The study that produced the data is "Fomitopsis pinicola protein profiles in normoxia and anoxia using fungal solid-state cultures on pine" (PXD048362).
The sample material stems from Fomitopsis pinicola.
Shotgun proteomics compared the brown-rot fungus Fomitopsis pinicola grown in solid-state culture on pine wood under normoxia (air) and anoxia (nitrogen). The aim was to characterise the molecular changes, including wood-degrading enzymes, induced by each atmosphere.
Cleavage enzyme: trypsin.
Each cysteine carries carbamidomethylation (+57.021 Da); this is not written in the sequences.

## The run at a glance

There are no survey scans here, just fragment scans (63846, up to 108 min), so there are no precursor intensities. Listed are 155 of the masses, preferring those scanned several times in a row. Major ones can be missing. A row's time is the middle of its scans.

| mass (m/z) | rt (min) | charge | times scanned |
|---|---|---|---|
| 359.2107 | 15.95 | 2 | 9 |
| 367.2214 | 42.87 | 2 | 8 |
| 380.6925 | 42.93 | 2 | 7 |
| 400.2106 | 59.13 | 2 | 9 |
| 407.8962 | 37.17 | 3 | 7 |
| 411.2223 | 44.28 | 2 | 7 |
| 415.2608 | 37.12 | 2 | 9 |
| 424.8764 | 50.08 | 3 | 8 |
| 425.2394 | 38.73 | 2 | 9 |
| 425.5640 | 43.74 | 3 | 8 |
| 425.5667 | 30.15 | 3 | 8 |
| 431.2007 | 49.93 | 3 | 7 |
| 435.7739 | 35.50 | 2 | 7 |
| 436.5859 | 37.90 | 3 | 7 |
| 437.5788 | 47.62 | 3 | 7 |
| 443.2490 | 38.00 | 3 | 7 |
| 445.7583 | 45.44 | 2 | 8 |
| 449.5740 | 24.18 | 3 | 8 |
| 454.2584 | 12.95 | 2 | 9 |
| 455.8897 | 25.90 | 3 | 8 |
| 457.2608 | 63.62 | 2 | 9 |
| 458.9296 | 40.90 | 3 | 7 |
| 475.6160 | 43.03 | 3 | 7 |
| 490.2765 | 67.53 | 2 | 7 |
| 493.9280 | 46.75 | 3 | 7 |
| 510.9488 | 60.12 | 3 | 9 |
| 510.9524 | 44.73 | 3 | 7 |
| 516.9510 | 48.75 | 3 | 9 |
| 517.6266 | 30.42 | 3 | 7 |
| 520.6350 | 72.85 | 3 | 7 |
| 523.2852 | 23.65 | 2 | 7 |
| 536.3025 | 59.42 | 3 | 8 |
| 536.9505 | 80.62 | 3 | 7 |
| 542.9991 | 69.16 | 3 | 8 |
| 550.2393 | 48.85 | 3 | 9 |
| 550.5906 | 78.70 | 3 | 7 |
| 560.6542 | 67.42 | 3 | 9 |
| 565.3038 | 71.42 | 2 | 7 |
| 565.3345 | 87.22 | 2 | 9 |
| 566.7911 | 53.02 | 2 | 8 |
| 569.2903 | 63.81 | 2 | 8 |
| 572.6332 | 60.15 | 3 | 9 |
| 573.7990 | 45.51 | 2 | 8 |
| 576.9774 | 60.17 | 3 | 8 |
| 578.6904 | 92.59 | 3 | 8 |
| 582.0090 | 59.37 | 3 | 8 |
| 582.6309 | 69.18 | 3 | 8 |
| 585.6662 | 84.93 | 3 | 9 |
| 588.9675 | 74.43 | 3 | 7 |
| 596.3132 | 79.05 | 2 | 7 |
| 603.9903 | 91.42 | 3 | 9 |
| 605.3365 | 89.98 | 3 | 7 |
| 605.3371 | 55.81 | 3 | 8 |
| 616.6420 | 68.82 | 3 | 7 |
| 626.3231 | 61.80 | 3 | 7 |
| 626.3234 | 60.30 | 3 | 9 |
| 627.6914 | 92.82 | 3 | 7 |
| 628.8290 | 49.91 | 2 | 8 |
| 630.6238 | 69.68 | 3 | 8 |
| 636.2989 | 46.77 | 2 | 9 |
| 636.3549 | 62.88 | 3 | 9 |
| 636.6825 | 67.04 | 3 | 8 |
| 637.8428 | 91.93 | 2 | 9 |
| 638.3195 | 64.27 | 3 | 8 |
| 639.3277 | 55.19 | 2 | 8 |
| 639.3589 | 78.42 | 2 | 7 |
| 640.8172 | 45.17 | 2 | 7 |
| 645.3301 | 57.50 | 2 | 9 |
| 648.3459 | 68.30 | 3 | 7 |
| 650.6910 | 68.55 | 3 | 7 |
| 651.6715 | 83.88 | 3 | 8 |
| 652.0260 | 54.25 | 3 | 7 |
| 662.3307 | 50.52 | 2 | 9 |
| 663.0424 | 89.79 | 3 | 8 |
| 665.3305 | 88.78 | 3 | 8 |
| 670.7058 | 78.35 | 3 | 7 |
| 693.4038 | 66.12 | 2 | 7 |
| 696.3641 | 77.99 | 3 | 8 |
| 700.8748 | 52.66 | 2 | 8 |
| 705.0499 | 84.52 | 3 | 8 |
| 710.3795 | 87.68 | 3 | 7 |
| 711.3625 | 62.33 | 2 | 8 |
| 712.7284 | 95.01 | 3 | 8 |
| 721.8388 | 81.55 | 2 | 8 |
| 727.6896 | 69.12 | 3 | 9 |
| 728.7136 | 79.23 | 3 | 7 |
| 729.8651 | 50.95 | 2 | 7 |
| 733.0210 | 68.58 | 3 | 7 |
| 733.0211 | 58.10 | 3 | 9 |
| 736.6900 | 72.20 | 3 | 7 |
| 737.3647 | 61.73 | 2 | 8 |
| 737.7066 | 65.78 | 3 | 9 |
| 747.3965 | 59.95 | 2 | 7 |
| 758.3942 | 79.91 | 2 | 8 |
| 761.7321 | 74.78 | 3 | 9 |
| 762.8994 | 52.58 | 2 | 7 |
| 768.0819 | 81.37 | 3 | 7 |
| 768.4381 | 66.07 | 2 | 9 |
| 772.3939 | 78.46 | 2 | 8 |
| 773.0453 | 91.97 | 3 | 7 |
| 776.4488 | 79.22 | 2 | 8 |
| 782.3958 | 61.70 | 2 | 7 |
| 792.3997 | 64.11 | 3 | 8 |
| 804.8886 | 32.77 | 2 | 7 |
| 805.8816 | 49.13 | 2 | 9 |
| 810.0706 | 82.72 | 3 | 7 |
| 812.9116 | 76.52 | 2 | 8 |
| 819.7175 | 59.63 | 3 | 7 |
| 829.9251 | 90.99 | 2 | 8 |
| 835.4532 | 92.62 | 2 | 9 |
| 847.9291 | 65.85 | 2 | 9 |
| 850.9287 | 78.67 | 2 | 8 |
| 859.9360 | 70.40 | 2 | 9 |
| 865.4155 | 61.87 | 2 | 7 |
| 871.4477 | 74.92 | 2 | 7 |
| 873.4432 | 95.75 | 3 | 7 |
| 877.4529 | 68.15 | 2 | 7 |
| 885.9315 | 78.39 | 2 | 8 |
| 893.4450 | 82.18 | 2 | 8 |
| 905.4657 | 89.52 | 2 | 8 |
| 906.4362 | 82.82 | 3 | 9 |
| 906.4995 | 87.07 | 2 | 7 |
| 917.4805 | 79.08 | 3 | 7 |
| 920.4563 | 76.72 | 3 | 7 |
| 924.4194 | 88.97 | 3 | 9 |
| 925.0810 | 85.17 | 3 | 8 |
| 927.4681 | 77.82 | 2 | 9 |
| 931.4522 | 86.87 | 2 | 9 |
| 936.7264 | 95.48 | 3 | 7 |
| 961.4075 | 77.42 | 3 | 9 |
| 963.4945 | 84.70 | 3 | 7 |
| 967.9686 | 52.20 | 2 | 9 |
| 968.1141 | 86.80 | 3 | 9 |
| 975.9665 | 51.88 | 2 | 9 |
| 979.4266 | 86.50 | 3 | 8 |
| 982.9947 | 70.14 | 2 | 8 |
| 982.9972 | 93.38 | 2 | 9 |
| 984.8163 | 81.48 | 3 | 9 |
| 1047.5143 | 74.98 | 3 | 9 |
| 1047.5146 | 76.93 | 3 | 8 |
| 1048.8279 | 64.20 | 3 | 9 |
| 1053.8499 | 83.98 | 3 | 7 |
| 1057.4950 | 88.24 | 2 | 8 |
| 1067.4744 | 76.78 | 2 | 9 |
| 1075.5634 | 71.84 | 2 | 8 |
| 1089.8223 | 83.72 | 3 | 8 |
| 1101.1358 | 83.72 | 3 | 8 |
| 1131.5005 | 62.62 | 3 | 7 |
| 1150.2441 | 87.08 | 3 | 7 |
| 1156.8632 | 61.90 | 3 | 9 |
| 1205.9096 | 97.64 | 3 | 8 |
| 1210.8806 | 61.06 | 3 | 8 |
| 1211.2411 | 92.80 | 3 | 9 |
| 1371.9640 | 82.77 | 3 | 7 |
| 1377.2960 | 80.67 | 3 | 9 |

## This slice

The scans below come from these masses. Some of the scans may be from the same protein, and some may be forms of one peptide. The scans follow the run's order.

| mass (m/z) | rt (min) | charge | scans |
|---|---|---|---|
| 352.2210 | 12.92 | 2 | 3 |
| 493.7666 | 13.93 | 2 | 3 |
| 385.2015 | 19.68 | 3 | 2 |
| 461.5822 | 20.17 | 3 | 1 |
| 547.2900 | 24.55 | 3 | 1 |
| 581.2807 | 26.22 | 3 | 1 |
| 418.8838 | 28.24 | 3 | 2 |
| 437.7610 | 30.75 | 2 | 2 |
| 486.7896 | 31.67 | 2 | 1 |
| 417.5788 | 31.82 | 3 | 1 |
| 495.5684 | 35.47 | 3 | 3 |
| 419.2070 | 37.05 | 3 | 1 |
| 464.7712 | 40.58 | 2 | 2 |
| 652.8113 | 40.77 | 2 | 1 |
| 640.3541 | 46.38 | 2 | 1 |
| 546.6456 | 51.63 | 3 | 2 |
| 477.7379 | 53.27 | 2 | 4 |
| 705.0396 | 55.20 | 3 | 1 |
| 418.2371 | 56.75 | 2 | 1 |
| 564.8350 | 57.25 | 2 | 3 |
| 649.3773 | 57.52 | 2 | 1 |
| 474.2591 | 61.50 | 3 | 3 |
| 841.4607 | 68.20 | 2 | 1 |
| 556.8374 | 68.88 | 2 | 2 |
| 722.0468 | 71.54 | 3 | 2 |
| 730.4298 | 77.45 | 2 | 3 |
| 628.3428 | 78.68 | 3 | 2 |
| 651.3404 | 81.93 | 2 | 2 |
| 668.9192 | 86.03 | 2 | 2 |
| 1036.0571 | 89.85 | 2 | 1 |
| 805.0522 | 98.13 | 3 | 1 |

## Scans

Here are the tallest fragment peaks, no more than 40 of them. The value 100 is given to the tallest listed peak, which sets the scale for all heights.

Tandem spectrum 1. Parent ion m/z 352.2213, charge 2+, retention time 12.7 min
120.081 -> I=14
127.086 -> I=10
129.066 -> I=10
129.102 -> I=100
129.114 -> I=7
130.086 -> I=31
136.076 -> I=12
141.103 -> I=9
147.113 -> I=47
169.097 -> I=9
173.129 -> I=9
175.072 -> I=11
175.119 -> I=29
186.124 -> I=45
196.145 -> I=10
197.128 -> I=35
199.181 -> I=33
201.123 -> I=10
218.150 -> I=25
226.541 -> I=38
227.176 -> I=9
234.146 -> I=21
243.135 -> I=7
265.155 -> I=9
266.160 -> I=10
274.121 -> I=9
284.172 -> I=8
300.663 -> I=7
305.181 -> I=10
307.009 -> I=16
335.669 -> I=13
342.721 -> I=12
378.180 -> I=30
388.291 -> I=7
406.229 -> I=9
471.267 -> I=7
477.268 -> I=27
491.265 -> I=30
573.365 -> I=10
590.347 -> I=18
Top candidate: ILATASK
Reliability: 80%
Other possibilities: IIATASK [15%]
The sequence fits with Ile and with Leu.
Peak annotations under the best match: y1 = 147.113 | y2 = 234.146 | y3 = 305.181 | y4 = 406.229 | y5 = 477.268 | y6 = 590.347 | b2 = 227.176 | y1-H2O = 129.102 | y1-NH3 = 130.086 | a2 = 199.181

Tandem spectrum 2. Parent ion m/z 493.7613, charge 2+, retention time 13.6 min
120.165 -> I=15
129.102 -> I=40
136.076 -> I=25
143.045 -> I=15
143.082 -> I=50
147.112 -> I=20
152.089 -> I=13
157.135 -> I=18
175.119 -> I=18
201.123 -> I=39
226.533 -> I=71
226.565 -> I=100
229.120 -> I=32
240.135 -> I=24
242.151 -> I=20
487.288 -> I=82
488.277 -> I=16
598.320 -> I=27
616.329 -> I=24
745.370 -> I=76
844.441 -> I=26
Top candidate: AAVEEPAATK
Reliability: 99%
Other possibilities: none close
Peak annotations: y1 = 147.112 | y5 = 487.288 | y6 = 616.329 | y7 = 745.370 | y8 = 844.441 | b2 = 143.082 | b3 = 242.151 | y1-H2O = 129.102 | y6-H2O = 598.320 | internal VE-CO = 201.123 | internal VE = 229.120 | internal PAA = 240.135

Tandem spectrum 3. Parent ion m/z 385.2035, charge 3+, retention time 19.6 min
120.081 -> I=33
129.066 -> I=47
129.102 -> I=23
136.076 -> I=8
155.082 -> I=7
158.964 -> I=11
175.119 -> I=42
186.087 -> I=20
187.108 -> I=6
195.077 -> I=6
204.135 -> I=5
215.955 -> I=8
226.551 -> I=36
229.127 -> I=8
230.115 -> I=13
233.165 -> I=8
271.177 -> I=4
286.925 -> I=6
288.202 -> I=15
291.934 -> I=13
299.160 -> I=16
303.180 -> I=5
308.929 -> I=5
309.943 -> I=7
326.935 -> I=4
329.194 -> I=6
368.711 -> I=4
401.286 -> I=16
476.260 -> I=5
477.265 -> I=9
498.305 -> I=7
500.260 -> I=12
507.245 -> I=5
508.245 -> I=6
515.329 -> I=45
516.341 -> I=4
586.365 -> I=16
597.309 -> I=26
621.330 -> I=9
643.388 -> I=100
Top candidate: TQLDVPSTHR
Reliability: 90%
Other possibilities: none close
Peak annotations: y1 = 175.119 | y4 = 500.260 | y5 = 597.309 | y5++ = 299.160 | b2 = 230.115

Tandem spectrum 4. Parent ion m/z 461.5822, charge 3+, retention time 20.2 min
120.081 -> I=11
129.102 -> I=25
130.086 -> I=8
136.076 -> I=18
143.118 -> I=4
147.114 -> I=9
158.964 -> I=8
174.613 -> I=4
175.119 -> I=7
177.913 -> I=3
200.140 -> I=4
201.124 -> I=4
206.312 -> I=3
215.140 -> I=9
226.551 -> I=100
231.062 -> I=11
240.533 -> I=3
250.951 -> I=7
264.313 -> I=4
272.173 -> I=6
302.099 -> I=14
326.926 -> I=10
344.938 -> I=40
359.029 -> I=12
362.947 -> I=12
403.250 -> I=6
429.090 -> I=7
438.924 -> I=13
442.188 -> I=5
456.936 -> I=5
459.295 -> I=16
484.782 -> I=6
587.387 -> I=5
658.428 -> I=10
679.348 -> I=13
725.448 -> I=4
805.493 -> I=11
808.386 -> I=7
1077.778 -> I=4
Top candidate: IDDAYFAKPSKK
Reliability: 99%
Other possibilities: none close
Peak annotations: y1 = 147.114 | y4 = 459.295 | y5 = 587.387 | y6 = 658.428 | y7 = 805.493 | y7++ = 403.250 | y8++ = 484.782 | y1-H2O = 129.102 | y1-NH3 = 130.086 | a2 = 201.124 | internal DDA = 302.099 | immonium F = 120.081 | immonium Y = 136.076

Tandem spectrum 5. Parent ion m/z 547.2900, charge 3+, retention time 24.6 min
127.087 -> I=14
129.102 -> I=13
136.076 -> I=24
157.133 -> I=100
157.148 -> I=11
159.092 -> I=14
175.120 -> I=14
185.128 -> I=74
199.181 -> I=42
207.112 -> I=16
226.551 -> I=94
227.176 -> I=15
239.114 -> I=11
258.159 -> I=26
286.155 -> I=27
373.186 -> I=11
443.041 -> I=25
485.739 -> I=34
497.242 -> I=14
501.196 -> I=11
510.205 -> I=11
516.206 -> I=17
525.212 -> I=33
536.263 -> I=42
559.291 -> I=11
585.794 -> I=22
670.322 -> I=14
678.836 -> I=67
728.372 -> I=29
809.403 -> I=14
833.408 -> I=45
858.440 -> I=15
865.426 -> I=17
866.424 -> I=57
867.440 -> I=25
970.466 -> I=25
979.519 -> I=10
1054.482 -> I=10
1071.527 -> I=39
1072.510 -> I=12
Top candidate: ALVWVTHSEEQGKR
Reliability: 99%
Other possibilities: none close
Peak annotations: y1 = 175.120 | y7 = 833.408 | y8 = 970.466 | y8++ = 485.739 | y9 = 1071.527 | y9++ = 536.263 | y10++ = 585.794 | y11++ = 678.836 | y12++ = 728.372 | b2 = 185.128 | y9-NH3 = 1054.482 | y11-NH3++ = 670.322 | a2 = 157.133 | internal TH = 239.114 | internal VW-CO = 258.159 | internal VW = 286.155 | immonium W = 159.092

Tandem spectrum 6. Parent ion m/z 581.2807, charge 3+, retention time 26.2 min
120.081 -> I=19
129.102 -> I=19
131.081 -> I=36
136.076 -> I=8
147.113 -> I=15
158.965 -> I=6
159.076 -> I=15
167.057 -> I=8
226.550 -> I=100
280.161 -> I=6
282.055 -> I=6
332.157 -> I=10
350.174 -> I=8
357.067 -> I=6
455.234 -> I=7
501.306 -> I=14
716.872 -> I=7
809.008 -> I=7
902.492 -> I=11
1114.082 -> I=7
Top candidate: SAEEEFFSEGKPKEK
Reliability: 90%
Other possibilities: none close
Peak annotations: y1 = 147.113 | y4 = 501.306 | y8 = 902.492 | b2 = 159.076 | y1-H2O = 129.102 | a2 = 131.081 | immonium F = 120.081

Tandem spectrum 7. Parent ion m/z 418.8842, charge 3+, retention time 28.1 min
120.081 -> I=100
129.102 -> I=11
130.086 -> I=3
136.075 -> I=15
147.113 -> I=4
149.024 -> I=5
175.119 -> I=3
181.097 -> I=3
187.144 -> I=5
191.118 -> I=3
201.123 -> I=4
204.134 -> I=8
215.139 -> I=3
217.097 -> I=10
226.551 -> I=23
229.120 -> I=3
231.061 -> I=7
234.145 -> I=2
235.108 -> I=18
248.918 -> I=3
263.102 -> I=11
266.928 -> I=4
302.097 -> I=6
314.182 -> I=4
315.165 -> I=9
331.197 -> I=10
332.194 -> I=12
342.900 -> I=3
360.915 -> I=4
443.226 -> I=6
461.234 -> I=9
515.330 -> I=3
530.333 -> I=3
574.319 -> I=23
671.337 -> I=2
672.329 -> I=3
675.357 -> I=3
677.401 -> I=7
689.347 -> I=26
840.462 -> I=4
Relative to scan 4, this peptide measures about 128.09 Da lighter. Recurring here: scan 4's y1. Shifted by that mass: scan 4's y4 to 331.197 (y3 here), y6 to 530.333 (y5 here), y7 to 677.401 (y6 here).
Top candidate: IDDAYFAKPSK
Reliability: 99%
Other possibilities: none close
Peak annotations: y1 = 147.113 | y2 = 234.145 | y3 = 331.197 | y5 = 530.333 | y6 = 677.401 | y7 = 840.462 | b2 = 229.120 | y1-H2O = 129.102 | y1-NH3 = 130.086 | a2 = 201.123 | internal DD = 231.061 | internal AY = 235.108 | internal DDA = 302.097 | immonium F = 120.081 | immonium Y = 136.075
Looks chimeric with: FDLEQGK (2+), giving y2 = 204.134 | b2 = 263.102 | y3 = 332.194 | y4 = 461.234 | y5 = 574.319 | y6 = 689.347

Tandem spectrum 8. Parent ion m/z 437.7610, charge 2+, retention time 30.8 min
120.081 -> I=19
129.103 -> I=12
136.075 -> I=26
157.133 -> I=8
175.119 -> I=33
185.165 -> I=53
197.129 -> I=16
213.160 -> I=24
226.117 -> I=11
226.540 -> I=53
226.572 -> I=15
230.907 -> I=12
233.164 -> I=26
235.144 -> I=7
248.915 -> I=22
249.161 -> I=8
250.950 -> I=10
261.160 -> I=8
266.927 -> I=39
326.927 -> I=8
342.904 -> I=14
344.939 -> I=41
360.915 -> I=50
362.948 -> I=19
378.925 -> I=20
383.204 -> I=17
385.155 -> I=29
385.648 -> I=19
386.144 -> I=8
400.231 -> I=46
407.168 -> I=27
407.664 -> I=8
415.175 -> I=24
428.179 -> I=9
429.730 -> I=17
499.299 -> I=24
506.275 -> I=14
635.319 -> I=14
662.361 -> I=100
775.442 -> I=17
Top candidate: VLYVPQR
Reliability: 99%
Other possibilities: none close
Peak annotations: y1 = 175.119 | y3 = 400.231 | y4 = 499.299 | y5 = 662.361 | y6 = 775.442 | b2 = 213.160 | y3-NH3 = 383.204 | a2 = 185.165 | immonium Y = 136.075

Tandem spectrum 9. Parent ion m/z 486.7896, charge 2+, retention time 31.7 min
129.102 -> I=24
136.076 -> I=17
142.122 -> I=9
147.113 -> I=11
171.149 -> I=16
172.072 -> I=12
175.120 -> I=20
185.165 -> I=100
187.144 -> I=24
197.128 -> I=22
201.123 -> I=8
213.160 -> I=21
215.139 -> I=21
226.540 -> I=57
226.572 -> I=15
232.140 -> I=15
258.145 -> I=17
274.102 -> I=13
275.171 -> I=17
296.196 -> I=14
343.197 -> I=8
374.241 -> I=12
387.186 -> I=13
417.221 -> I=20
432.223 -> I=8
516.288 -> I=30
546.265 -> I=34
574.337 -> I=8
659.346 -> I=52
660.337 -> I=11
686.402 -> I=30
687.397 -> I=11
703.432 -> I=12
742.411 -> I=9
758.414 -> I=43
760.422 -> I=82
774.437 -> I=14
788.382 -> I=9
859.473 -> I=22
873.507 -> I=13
Top candidate: VIGSELVQK
Reliability: 90%
Other possibilities: none close
Peak annotations: y1 = 147.113 | y2 = 275.171 | y3 = 374.241 | y7 = 760.422 | y8 = 873.507 | b2 = 213.160 | y1-H2O = 129.102 | y2-NH3 = 258.145 | y6-H2O++ = 343.197 | y7-H2O = 742.411 | a2 = 185.165 | internal GSE = 274.102 | internal IGSE = 387.186
Looks chimeric with: LTVLNAEGR (2+), giving y1 = 175.120 | b2 = 215.139 | y2 = 232.140 | y4 = 432.223 | y5 = 546.265 | y6 = 659.346 | y7 = 758.414

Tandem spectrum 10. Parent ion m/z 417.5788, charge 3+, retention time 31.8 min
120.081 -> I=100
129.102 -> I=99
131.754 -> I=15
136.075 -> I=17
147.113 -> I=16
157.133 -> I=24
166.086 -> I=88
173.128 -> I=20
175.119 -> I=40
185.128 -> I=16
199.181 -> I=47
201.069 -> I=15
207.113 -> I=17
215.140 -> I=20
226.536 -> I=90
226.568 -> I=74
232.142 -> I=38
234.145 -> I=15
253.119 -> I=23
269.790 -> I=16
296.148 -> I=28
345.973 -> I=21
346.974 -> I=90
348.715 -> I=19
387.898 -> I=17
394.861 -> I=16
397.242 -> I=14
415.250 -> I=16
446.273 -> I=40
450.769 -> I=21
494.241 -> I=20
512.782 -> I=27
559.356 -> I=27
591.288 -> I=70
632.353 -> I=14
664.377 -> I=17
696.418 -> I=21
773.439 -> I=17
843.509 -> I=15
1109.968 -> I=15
Top candidate: LIAEQHIALSR
Reliability: 90%
Other possibilities: none close
Peak annotations: y1 = 175.119 | y4 = 446.273 | y5 = 559.356 | y6 = 696.418 | y6++ = 348.715 | y9++ = 512.782 | a2 = 199.181

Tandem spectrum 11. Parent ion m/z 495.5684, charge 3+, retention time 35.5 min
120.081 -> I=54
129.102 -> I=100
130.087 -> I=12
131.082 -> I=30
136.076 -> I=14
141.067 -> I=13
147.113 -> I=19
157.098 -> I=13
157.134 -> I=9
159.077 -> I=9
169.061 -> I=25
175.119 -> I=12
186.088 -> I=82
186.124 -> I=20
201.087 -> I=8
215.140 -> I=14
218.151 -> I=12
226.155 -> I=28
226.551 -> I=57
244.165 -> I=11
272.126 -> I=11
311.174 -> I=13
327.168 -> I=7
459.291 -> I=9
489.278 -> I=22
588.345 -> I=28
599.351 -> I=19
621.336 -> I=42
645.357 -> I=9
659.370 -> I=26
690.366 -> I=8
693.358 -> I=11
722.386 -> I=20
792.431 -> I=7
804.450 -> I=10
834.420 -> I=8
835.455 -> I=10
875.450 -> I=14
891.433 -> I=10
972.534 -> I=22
Against scan 6, this peptide measures about 257.14 Da lighter. Shared peaks include scan 6's b2 and y1. Moved by the same mass: scan 6's y4 to 244.165 (y2 here), y8 to 645.357 (y6 here).
Top candidate: SAEEEFFSEGKPK
Reliability: 99%
Other possibilities: none close
Peak annotations: y1 = 147.113 | y2 = 244.165 | y6 = 645.357 | y7 = 792.431 | b2 = 159.077 | y1-H2O = 129.102 | y1-NH3 = 130.087 | y2-H2O = 226.155 | b2-H2O = 141.067 | a2 = 131.082 | immonium F = 120.081

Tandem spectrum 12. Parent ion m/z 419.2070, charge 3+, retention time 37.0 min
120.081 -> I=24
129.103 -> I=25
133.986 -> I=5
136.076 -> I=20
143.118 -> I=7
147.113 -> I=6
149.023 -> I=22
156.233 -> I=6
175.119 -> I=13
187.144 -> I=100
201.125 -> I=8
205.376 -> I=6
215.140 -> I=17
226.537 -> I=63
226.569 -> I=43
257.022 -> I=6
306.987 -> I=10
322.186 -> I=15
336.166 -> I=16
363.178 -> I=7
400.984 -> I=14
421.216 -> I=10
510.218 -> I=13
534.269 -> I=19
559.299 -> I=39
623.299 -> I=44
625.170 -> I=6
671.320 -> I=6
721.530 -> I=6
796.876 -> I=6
Top candidate: EGDLAVHPDFR
Reliability: 99%
Other possibilities: none close
Peak annotations: y1 = 175.119 | y2 = 322.186 | y4 = 534.269 | y5 = 671.320 | y5++ = 336.166 | y7++ = 421.216 | immonium F = 120.081

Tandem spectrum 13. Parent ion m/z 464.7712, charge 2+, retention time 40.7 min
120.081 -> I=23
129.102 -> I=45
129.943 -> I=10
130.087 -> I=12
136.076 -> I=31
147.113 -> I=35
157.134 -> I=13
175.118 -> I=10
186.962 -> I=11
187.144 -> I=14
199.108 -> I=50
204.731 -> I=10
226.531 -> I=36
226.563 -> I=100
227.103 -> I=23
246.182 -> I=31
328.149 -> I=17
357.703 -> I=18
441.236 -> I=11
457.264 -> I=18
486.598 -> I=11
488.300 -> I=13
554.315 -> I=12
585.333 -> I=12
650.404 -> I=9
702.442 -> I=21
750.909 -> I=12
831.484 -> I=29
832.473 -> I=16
Top candidate: PETLLEVK
Reliability: 99%
Other possibilities: none close
Peak annotations: y1 = 147.113 | y2 = 246.182 | y4 = 488.300 | y6 = 702.442 | y7 = 831.484 | b2 = 227.103 | b3 = 328.149 | b4 = 441.236 | b5 = 554.315 | y1-H2O = 129.102 | y1-NH3 = 130.087 | a2 = 199.108 | internal ETLL = 457.264

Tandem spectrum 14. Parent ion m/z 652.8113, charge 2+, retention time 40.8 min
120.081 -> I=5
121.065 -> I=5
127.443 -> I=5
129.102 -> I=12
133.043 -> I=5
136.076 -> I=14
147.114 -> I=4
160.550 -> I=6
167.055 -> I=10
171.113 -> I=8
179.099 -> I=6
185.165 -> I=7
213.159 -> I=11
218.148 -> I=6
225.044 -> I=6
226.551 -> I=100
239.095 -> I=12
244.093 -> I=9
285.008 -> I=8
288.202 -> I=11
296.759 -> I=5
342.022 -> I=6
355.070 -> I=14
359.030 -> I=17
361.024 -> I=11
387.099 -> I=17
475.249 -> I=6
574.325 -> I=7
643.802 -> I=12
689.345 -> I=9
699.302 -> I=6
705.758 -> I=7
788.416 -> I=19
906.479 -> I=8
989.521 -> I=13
Top candidate: QDCIVDVDAAAK
Reliability: 99%
Other possibilities: none close
Peak annotations: y1 = 147.114 | y2 = 218.148 | y5 = 475.249 | y6 = 574.325 | y7 = 689.345 | y8 = 788.416 | b2 = 244.093 | y1-H2O = 129.102 | b3-NH3 = 387.099 | parent-H2O++ = 643.802 | immonium C(cam) = 133.043

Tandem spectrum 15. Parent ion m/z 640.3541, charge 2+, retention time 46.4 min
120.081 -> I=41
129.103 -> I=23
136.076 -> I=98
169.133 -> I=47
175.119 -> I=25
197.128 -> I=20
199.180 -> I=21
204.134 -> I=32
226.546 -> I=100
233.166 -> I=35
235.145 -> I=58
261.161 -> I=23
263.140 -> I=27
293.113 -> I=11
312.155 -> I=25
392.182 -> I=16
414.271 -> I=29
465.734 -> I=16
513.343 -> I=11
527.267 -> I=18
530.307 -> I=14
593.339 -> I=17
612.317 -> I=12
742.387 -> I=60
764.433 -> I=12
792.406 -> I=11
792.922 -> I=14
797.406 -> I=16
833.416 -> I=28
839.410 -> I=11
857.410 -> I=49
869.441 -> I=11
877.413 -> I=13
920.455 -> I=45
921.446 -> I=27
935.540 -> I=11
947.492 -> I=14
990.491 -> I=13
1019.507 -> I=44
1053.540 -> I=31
Top candidate: IIPVDPDAAAAAR
Reliability: 90%
Other possibilities: none close
Peak annotations: y1 = 175.119 | y6 = 530.307 | y8 = 742.387 | y9 = 857.410 | y11 = 1053.540 | y11++ = 527.267 | y9-H2O = 839.410 | a2 = 199.180 | internal PVD = 312.155

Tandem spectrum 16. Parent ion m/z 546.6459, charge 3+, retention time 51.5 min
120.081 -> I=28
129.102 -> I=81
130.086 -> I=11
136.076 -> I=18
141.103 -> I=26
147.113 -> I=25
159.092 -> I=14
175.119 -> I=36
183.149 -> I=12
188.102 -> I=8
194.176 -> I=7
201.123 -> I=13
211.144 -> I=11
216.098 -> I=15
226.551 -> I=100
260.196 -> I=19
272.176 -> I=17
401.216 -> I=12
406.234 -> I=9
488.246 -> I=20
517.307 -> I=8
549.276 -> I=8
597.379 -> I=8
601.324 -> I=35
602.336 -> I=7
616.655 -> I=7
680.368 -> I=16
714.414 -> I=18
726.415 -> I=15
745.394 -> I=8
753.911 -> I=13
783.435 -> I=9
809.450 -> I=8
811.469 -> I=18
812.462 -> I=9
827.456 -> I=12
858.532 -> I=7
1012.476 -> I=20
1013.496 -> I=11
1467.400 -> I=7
Top candidate: LREVVETPLLSPER
Reliability: 99%
Other possibilities: none close
Peak annotations: y1 = 175.119 | y3 = 401.216 | y4 = 488.246 | y5 = 601.324 | y6 = 714.414 | y7 = 811.469 | y7++ = 406.234 | b5 = 597.379 | b6 = 726.415 | b7 = 827.456 | y13-H2O++ = 753.911 | b7-H2O = 809.450

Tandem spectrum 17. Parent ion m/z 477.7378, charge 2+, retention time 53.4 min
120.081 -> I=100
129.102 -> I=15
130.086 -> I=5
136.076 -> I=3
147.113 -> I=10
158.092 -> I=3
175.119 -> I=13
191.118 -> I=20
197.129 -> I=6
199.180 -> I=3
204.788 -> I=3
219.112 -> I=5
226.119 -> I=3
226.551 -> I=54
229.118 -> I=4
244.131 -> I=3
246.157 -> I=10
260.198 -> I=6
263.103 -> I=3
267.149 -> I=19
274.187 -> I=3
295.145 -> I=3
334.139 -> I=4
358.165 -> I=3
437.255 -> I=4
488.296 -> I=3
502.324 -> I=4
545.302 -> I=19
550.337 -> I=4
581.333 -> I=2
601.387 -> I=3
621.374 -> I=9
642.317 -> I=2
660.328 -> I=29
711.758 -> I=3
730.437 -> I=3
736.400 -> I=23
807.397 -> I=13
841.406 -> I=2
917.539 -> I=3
Top candidate: FFDGLEAR
Reliability: 99%
Other possibilities: none close
Peak annotations: y1 = 175.119 | y2 = 246.157 | y5 = 545.302 | y6 = 660.328 | y7 = 807.397 | b2 = 295.145 | y1-NH3 = 158.092 | y3-NH3 = 358.165 | y6-H2O = 642.317 | a2 = 267.149 | internal FD = 263.103 | immonium F = 120.081

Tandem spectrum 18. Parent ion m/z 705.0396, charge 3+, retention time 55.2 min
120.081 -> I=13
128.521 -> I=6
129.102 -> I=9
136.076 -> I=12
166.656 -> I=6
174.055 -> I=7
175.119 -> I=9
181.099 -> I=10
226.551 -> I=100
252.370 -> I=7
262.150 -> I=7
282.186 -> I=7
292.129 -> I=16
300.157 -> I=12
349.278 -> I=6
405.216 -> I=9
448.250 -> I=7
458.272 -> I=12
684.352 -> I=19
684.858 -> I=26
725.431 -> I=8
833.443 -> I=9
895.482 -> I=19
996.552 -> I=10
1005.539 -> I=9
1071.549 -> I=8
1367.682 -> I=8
Top candidate: ADLFVTVPAQHTSATLNTAR
Reliability: 90%
Other possibilities: none close
Peak annotations: y1 = 175.119 | y8 = 833.443 | y10 = 1071.549 | b3 = 300.157 | b13 = 1367.682 | b13++ = 684.352 | immonium F = 120.081 | b13++ M+1 = 684.858

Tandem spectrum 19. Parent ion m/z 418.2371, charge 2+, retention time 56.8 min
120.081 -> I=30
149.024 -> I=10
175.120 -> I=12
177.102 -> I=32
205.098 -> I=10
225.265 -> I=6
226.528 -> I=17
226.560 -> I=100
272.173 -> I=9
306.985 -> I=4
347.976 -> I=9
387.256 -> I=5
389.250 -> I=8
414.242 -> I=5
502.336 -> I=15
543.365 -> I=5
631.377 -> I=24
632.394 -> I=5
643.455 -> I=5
Top candidate: GFELTLR
Reliability: 98%
Other possibilities: none close
Peak annotations: y1 = 175.120 | y3 = 389.250 | y4 = 502.336 | y5 = 631.377 | b2 = 205.098 | a2 = 177.102 | immonium F = 120.081

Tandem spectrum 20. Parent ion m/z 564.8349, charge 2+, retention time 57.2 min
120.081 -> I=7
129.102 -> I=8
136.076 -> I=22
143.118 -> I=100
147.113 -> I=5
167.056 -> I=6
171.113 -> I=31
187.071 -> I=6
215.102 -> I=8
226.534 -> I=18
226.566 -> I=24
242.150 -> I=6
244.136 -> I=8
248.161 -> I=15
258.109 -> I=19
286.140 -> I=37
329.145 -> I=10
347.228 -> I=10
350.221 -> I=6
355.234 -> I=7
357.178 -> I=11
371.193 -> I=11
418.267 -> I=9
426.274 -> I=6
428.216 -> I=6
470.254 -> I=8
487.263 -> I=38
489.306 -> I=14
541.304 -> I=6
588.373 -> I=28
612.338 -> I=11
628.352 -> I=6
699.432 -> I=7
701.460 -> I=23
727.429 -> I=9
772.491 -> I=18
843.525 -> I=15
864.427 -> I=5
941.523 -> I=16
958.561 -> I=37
Top candidate: AVDAAIVAAVTK
Reliability: 99%
Other possibilities: none close
Peak annotations: y1 = 147.113 | y2 = 248.161 | y3 = 347.228 | y4 = 418.267 | y5 = 489.306 | y6 = 588.373 | y7 = 701.460 | y8 = 772.491 | y9 = 843.525 | y10 = 958.561 | b2 = 171.113 | b3 = 286.140 | b4 = 357.178 | b5 = 428.216 | b6 = 541.304 | y1-H2O = 129.102 | y10-NH3 = 941.523 | a2 = 143.118 | internal DA = 187.071 | internal VD = 215.102 | internal VAA = 242.150 | internal DAA = 258.109 | internal AAIV = 355.234 | internal DAAI = 371.193

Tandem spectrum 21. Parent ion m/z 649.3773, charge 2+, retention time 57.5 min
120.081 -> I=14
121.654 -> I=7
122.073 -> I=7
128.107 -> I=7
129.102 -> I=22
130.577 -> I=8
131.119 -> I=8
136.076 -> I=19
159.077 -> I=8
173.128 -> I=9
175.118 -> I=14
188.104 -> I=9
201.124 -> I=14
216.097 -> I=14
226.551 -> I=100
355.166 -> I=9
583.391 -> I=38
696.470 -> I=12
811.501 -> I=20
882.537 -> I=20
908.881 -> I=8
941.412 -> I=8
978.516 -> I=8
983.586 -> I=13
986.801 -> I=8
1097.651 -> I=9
Top candidate: VTNTADIPVVLR
Reliability: 99%
Other possibilities: none close
Peak annotations: y1 = 175.118 | y5 = 583.391 | y6 = 696.470 | y7 = 811.501 | y8 = 882.537 | y9 = 983.586 | b2 = 201.124 | a2 = 173.128

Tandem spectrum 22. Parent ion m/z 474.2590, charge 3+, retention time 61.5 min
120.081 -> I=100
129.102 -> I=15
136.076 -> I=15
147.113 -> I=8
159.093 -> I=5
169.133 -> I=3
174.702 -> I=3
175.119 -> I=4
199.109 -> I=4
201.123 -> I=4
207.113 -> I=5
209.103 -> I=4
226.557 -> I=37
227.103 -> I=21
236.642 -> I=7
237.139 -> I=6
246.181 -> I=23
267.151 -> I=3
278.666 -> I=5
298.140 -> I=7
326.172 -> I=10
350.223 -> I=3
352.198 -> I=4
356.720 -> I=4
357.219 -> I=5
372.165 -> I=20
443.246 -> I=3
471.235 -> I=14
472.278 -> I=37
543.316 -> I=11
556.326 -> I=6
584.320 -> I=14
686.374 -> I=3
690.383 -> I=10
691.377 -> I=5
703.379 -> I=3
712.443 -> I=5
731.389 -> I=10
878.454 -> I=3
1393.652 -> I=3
Top candidate: YAHVIFFAPEVK
Reliability: 99%
Other possibilities: none close
Peak annotations: y1 = 147.113 | y2 = 246.181 | y4 = 472.278 | y4++ = 236.642 | y5 = 543.316 | y6 = 690.383 | b3 = 372.165 | b4 = 471.235 | b5 = 584.320 | b6 = 731.389 | b7 = 878.454 | y1-H2O = 129.102 | y3-H2O = 357.219 | a2 = 207.113 | a5 = 556.326 | internal PE-CO = 199.109 | internal AH = 209.103 | internal PE = 227.103 | internal APE = 298.140 | internal PEV = 326.172 | immonium F = 120.081 | immonium Y = 136.076

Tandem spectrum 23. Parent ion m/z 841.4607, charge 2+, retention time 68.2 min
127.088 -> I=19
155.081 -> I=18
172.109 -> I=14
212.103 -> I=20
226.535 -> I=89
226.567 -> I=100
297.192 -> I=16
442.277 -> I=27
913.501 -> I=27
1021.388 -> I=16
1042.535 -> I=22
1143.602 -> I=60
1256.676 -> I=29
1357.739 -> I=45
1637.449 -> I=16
Top candidate: GPGLTLTEATAVEPIGR
Reliability: 99%
Other possibilities: none close
Peak annotations: y4 = 442.277 | y9 = 913.501 | y10 = 1042.535 | y11 = 1143.602 | y12 = 1256.676 | y13 = 1357.739 | b2 = 155.081 | b3 = 212.103 | a2 = 127.088

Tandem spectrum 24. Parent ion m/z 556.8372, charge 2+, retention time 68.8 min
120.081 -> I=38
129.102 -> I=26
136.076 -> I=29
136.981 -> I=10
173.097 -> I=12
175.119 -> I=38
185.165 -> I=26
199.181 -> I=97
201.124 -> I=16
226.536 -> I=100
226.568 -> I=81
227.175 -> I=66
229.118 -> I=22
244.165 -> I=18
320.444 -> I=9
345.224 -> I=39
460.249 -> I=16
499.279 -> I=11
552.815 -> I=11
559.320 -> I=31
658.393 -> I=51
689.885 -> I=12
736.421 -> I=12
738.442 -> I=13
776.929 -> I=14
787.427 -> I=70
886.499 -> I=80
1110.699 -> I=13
Top candidate: LLVEVVDGIR
Reliability: 99%
Other possibilities: none close
Peak annotations: y1 = 175.119 | y3 = 345.224 | y4 = 460.249 | y5 = 559.320 | y6 = 658.393 | y7 = 787.427 | y8 = 886.499 | b2 = 227.175 | a2 = 199.181 | internal VE-CO = 201.124 | internal VE = 229.118

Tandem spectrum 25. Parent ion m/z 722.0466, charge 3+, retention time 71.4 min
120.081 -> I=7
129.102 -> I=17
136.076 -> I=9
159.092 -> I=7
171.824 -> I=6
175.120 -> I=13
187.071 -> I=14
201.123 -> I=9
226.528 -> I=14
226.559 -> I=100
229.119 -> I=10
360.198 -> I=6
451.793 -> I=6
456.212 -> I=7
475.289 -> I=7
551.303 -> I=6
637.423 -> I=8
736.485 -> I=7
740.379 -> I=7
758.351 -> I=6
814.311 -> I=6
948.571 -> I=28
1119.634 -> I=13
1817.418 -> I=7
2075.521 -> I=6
Top candidate: EGLSSIVETEGNPDVHVILR
Reliability: 90%
Other possibilities: none close
Peak annotations: y1 = 175.120 | y5 = 637.423 | y6 = 736.485 | y8 = 948.571 | y10 = 1119.634 | b2 = 187.071 | y10-H2O++ = 551.303 | b5-H2O = 456.212

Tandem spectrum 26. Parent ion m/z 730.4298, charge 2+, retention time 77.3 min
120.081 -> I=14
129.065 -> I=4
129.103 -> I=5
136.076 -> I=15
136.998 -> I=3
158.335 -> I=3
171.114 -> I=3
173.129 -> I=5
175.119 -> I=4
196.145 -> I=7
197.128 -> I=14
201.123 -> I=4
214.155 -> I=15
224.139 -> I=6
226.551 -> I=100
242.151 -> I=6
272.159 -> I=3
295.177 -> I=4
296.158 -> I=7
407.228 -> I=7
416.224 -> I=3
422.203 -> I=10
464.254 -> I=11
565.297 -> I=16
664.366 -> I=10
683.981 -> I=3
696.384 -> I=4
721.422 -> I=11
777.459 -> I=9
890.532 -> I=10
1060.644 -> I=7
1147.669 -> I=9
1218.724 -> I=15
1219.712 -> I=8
Top candidate: QLASGLLLVTGPYK
Reliability: 99%
Other possibilities: none close
Peak annotations: y3 = 407.228 | y4 = 464.254 | y5 = 565.297 | y6 = 664.366 | y7 = 777.459 | y8 = 890.532 | y10 = 1060.644 | y11 = 1147.669 | y12 = 1218.724 | b2 = 242.151 | y1-H2O = 129.103 | b2-H2O = 224.139 | b3-H2O = 295.177 | b3-NH3 = 296.158 | a2 = 214.155 | parent-H2O++ = 721.422 | internal GL = 171.114 | internal VT-CO = 173.129 | internal VT = 201.123 | internal LAS = 272.159 | immonium Y = 136.076

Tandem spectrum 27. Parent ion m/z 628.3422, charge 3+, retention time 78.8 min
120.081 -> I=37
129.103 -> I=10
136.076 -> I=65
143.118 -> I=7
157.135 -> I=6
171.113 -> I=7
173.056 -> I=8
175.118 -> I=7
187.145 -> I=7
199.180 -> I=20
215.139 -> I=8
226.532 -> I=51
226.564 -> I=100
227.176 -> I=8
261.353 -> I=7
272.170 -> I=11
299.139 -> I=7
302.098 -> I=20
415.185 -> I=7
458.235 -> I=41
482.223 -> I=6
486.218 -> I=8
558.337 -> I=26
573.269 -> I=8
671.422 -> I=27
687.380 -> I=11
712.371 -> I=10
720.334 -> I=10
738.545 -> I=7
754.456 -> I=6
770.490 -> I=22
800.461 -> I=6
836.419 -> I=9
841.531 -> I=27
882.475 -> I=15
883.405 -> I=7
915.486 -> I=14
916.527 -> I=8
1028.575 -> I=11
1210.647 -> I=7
Top candidate: GLLNFQGTGIGIAELSHR
Reliability: 90%
Other possibilities: none close
Peak annotations: y1 = 175.118 | y6 = 712.371 | y8 = 882.475 | y12 = 1210.647 | b2 = 171.113 | a2 = 143.118 | immonium F = 120.081
Looks chimeric with: DGELAVLGVVGAR (2+), giving b2 = 173.056 | b3 = 302.098 | b5 = 486.218 | y6 = 558.337 | y8 = 770.490

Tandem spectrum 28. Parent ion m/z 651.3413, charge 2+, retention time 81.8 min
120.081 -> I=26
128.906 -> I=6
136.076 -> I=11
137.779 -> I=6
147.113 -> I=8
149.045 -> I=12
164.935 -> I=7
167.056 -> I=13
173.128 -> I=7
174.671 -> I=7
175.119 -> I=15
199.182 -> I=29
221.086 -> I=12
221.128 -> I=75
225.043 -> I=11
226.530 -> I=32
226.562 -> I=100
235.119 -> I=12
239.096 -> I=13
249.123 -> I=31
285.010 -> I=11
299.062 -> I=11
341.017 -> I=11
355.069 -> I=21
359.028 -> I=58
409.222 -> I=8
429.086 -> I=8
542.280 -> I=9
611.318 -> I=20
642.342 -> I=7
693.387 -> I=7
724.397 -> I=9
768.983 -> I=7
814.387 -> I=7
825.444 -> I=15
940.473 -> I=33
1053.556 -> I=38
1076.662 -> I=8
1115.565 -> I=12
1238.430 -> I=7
Top candidate: TFLDTLTTYAR
Reliability: 99%
Other possibilities: none close
Peak annotations: y1 = 175.119 | y3 = 409.222 | y5 = 611.318 | y6 = 724.397 | y7 = 825.444 | y8 = 940.473 | y9 = 1053.556 | b2 = 249.123 | a2 = 221.128 | parent-H2O++ = 642.342 | immonium F = 120.081 | immonium Y = 136.076

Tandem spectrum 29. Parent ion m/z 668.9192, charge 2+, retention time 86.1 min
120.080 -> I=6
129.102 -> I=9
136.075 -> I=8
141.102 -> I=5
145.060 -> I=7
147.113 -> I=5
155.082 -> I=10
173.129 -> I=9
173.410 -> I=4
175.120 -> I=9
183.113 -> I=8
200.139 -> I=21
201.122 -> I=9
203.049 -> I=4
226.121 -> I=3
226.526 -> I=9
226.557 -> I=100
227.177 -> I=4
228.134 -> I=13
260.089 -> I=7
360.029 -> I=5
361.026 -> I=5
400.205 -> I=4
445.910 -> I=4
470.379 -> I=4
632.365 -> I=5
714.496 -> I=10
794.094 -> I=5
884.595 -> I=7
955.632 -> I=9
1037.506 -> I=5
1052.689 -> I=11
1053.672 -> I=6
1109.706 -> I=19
Top candidate: NIGPAGLTILIVR
Reliability: 99%
Other possibilities: none close
Peak annotations: y1 = 175.120 | y6 = 714.496 | y8 = 884.595 | y9 = 955.632 | y10 = 1052.689 | y11 = 1109.706 | b2 = 228.134 | a2 = 200.139 | internal GPA = 226.121

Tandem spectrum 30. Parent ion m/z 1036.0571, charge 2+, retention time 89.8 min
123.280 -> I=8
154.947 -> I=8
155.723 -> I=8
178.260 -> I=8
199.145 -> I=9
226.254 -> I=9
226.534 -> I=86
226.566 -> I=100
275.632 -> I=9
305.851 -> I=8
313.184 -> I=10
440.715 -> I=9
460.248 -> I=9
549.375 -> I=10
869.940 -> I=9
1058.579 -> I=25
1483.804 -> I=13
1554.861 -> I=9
Top candidate: VVNFGAGPSALPVSVLEEASK
Reliability: 90%
Other possibilities: none close
Peak annotations: y10 = 1058.579 | y15 = 1483.804 | y16 = 1554.861 | b2 = 199.145 | b3 = 313.184 | b4 = 460.248

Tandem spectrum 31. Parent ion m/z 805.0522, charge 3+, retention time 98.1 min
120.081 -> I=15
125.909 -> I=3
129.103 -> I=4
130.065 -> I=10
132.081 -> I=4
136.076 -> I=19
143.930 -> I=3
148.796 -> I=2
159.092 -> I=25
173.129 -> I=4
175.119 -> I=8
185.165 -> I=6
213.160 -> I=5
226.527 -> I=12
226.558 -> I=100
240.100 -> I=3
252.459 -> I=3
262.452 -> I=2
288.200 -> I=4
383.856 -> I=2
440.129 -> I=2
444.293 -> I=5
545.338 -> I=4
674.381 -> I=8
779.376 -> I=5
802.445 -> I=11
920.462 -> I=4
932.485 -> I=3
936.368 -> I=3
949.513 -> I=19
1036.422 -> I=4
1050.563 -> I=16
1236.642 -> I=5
Top candidate: SGNEQFASDVAAWTFQETGVLR
Reliability: 90%
Other possibilities: none close
Peak annotations: y1 = 175.119 | y2 = 288.200 | y4 = 444.293 | y5 = 545.338 | y6 = 674.381 | y7 = 802.445 | y8 = 949.513 | y9 = 1050.563 | y10 = 1236.642 | b9 = 936.368 | y8-NH3 = 932.485 | immonium F = 120.081 | immonium W = 159.092

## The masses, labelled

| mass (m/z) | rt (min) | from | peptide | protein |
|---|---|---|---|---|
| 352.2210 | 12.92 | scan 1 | ILATASK (I or L uncertain) | ATPase dynein-related AAA domain-containing protein (S8FKT2) |
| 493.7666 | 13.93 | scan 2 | AAVEEPAATK | 60S ribosomal protein L6 (S8EKC1) |
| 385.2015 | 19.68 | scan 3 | TQLDVPSTHR | phosphoserine transaminase (S8E013) |
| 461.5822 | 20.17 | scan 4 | IDDAYFAKPSKK | 60S ribosomal protein L6 (S8EKC1) |
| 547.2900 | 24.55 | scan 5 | ALVWVTHSEEQGKR | ABC transporter domain-containing protein (S8FY86) |
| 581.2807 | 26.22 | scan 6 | SAEEEFFSEGKPKEK | 60S ribosomal protein L6 (S8EKC1) |
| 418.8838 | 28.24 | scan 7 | IDDAYFAKPSK | 60S ribosomal protein L6 (S8EKC1) |
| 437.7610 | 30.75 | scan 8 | VLYVPQR | ABC transporter domain-containing protein (S8FY86) |
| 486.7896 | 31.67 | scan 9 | VIGSELVQK | 26S proteasome regulatory subunit 7 homolog (S8G6Y1) |
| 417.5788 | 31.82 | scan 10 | LIAEQHIALSR | 26S proteasome regulatory subunit 7 homolog (S8G6Y1) |
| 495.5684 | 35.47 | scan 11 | SAEEEFFSEGKPK | 60S ribosomal protein L6 (S8EKC1) |
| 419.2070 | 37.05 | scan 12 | EGDLAVHPDFR | ATPase dynein-related AAA domain-containing protein (S8FKT2) |
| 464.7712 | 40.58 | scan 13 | PETLLEVK | ABC transporter domain-containing protein (S8FY86) |
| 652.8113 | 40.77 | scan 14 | QDCIVDVDAAAK | phosphoserine transaminase (S8E013) |
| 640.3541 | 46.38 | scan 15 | IIPVDPDAAAAAR | 26S proteasome regulatory subunit 7 homolog (S8G6Y1) |
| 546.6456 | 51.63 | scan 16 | LREVVETPLLSPER | 26S proteasome regulatory subunit 7 homolog (S8G6Y1) |
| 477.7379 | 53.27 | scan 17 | FFDGLEAR | Dolichyl-diphosphooligosaccharide--protein glycosyltransferase subunit WBP1 (S8ETT8) |
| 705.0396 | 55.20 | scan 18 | ADLFVTVPAQHTSATLNTAR | Arrestin C-terminal-like domain-containing protein (S8E0E3) |
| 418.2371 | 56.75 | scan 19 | GFELTLR | Arrestin C-terminal-like domain-containing protein (S8E0E3) |
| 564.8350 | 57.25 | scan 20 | AVDAAIVAAVTK | 60S ribosomal protein L6 (S8EKC1) |
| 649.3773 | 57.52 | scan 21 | VTNTADIPVVLR | ATPase dynein-related AAA domain-containing protein (S8FKT2) |
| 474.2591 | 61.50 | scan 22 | YAHVIFFAPEVK | Dolichyl-diphosphooligosaccharide--protein glycosyltransferase subunit WBP1 (S8ETT8) |
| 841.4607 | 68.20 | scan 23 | GPGLTLTEATAVEPIGR | NADH:flavin oxidoreductase/NADH oxidase N-terminal domain-containing protein (S8E0P9) |
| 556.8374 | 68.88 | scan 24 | LLVEVVDGIR | NADH:flavin oxidoreductase/NADH oxidase N-terminal domain-containing protein (S8E0P9) |
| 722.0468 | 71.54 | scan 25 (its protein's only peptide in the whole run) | EGLSSIVETEGNPDVHVILR | Phospho-2-dehydro-3-deoxyheptonate aldolase (S8EM33) (rests on one peptide) |
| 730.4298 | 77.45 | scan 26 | QLASGLLLVTGPYK | 60S ribosomal protein L6 (S8EKC1) |
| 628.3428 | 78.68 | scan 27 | GLLNFQGTGIGIAELSHR | phosphoserine transaminase (S8E013) |
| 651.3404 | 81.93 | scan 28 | TFLDTLTTYAR | Ca3427-like PBP 2 domain-containing protein (S8EDX5) |
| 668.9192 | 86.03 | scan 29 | NIGPAGLTILIVR | phosphoserine transaminase (S8E013) |
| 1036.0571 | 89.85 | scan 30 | VVNFGAGPSALPVSVLEEASK | phosphoserine transaminase (S8E013) |
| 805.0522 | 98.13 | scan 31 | SGNEQFASDVAAWTFQETGVLR | Dolichyl-diphosphooligosaccharide--protein glycosyltransferase subunit WBP1 (S8ETT8) |

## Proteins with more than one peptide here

- Scans 1, 12 and 21: 3 peptides of ATPase dynein-related AAA domain-containing protein (FOMPIDRAFT_1119374, S8FKT2, Fomitopsis schrenkii). These scans cover residues 577-583, 907-917 and 1379-1390 of its 1399 residues.
- Scans 2, 4, 6, 7, 11, 20 and 26: 7 peptides of 60S ribosomal protein L6 (FOMPIDRAFT_1022302, S8EKC1, Fomitopsis schrenkii). These scans cover residues 35-44, 115-128, 160-171, 175-189 and 202-213 of its 238 residues.
- Scans 3, 14, 27, 29 and 30: 5 peptides of phosphoserine transaminase (FOMPIDRAFT_1126374, S8E013, Fomitopsis schrenkii). These scans cover residues 8-46, 63-72 and 233-257 of its 407 residues.
- Scans 5, 8 and 13: 3 peptides of ABC transporter domain-containing protein (FOMPIDRAFT_1026913, S8FY86, Fomitopsis schrenkii). These scans cover residues 2-9, 81-87 and 205-218 of its 239 residues.
- Scans 9, 10, 15 and 16: 4 peptides of 26S proteasome regulatory subunit 7 homolog (FOMPIDRAFT_1039237, S8G6Y1, Fomitopsis schrenkii). These scans cover residues 102-114, 210-223, 263-271 and 610-620 of its 864 residues.
- Scans 17, 22 and 31: 3 peptides of Dolichyl-diphosphooligosaccharide--protein glycosyltransferase subunit WBP1 (FOMPIDRAFT_68212, S8ETT8, Fomitopsis schrenkii). These scans cover residues 43-50, 74-85 and 259-280 of its 440 residues.
- Scans 18 and 19: 2 peptides of Arrestin C-terminal-like domain-containing protein (FOMPIDRAFT_1062097, S8E0E3, Fomitopsis schrenkii). These scans cover residues 210-216 and 259-278 of its 1003 residues.
- Scans 23 and 24: 2 peptides of NADH:flavin oxidoreductase/NADH oxidase N-terminal domain-containing protein (FOMPIDRAFT_1165465, S8E0P9, Fomitopsis schrenkii). These scans cover residues 87-103 and 249-258 of its 419 residues.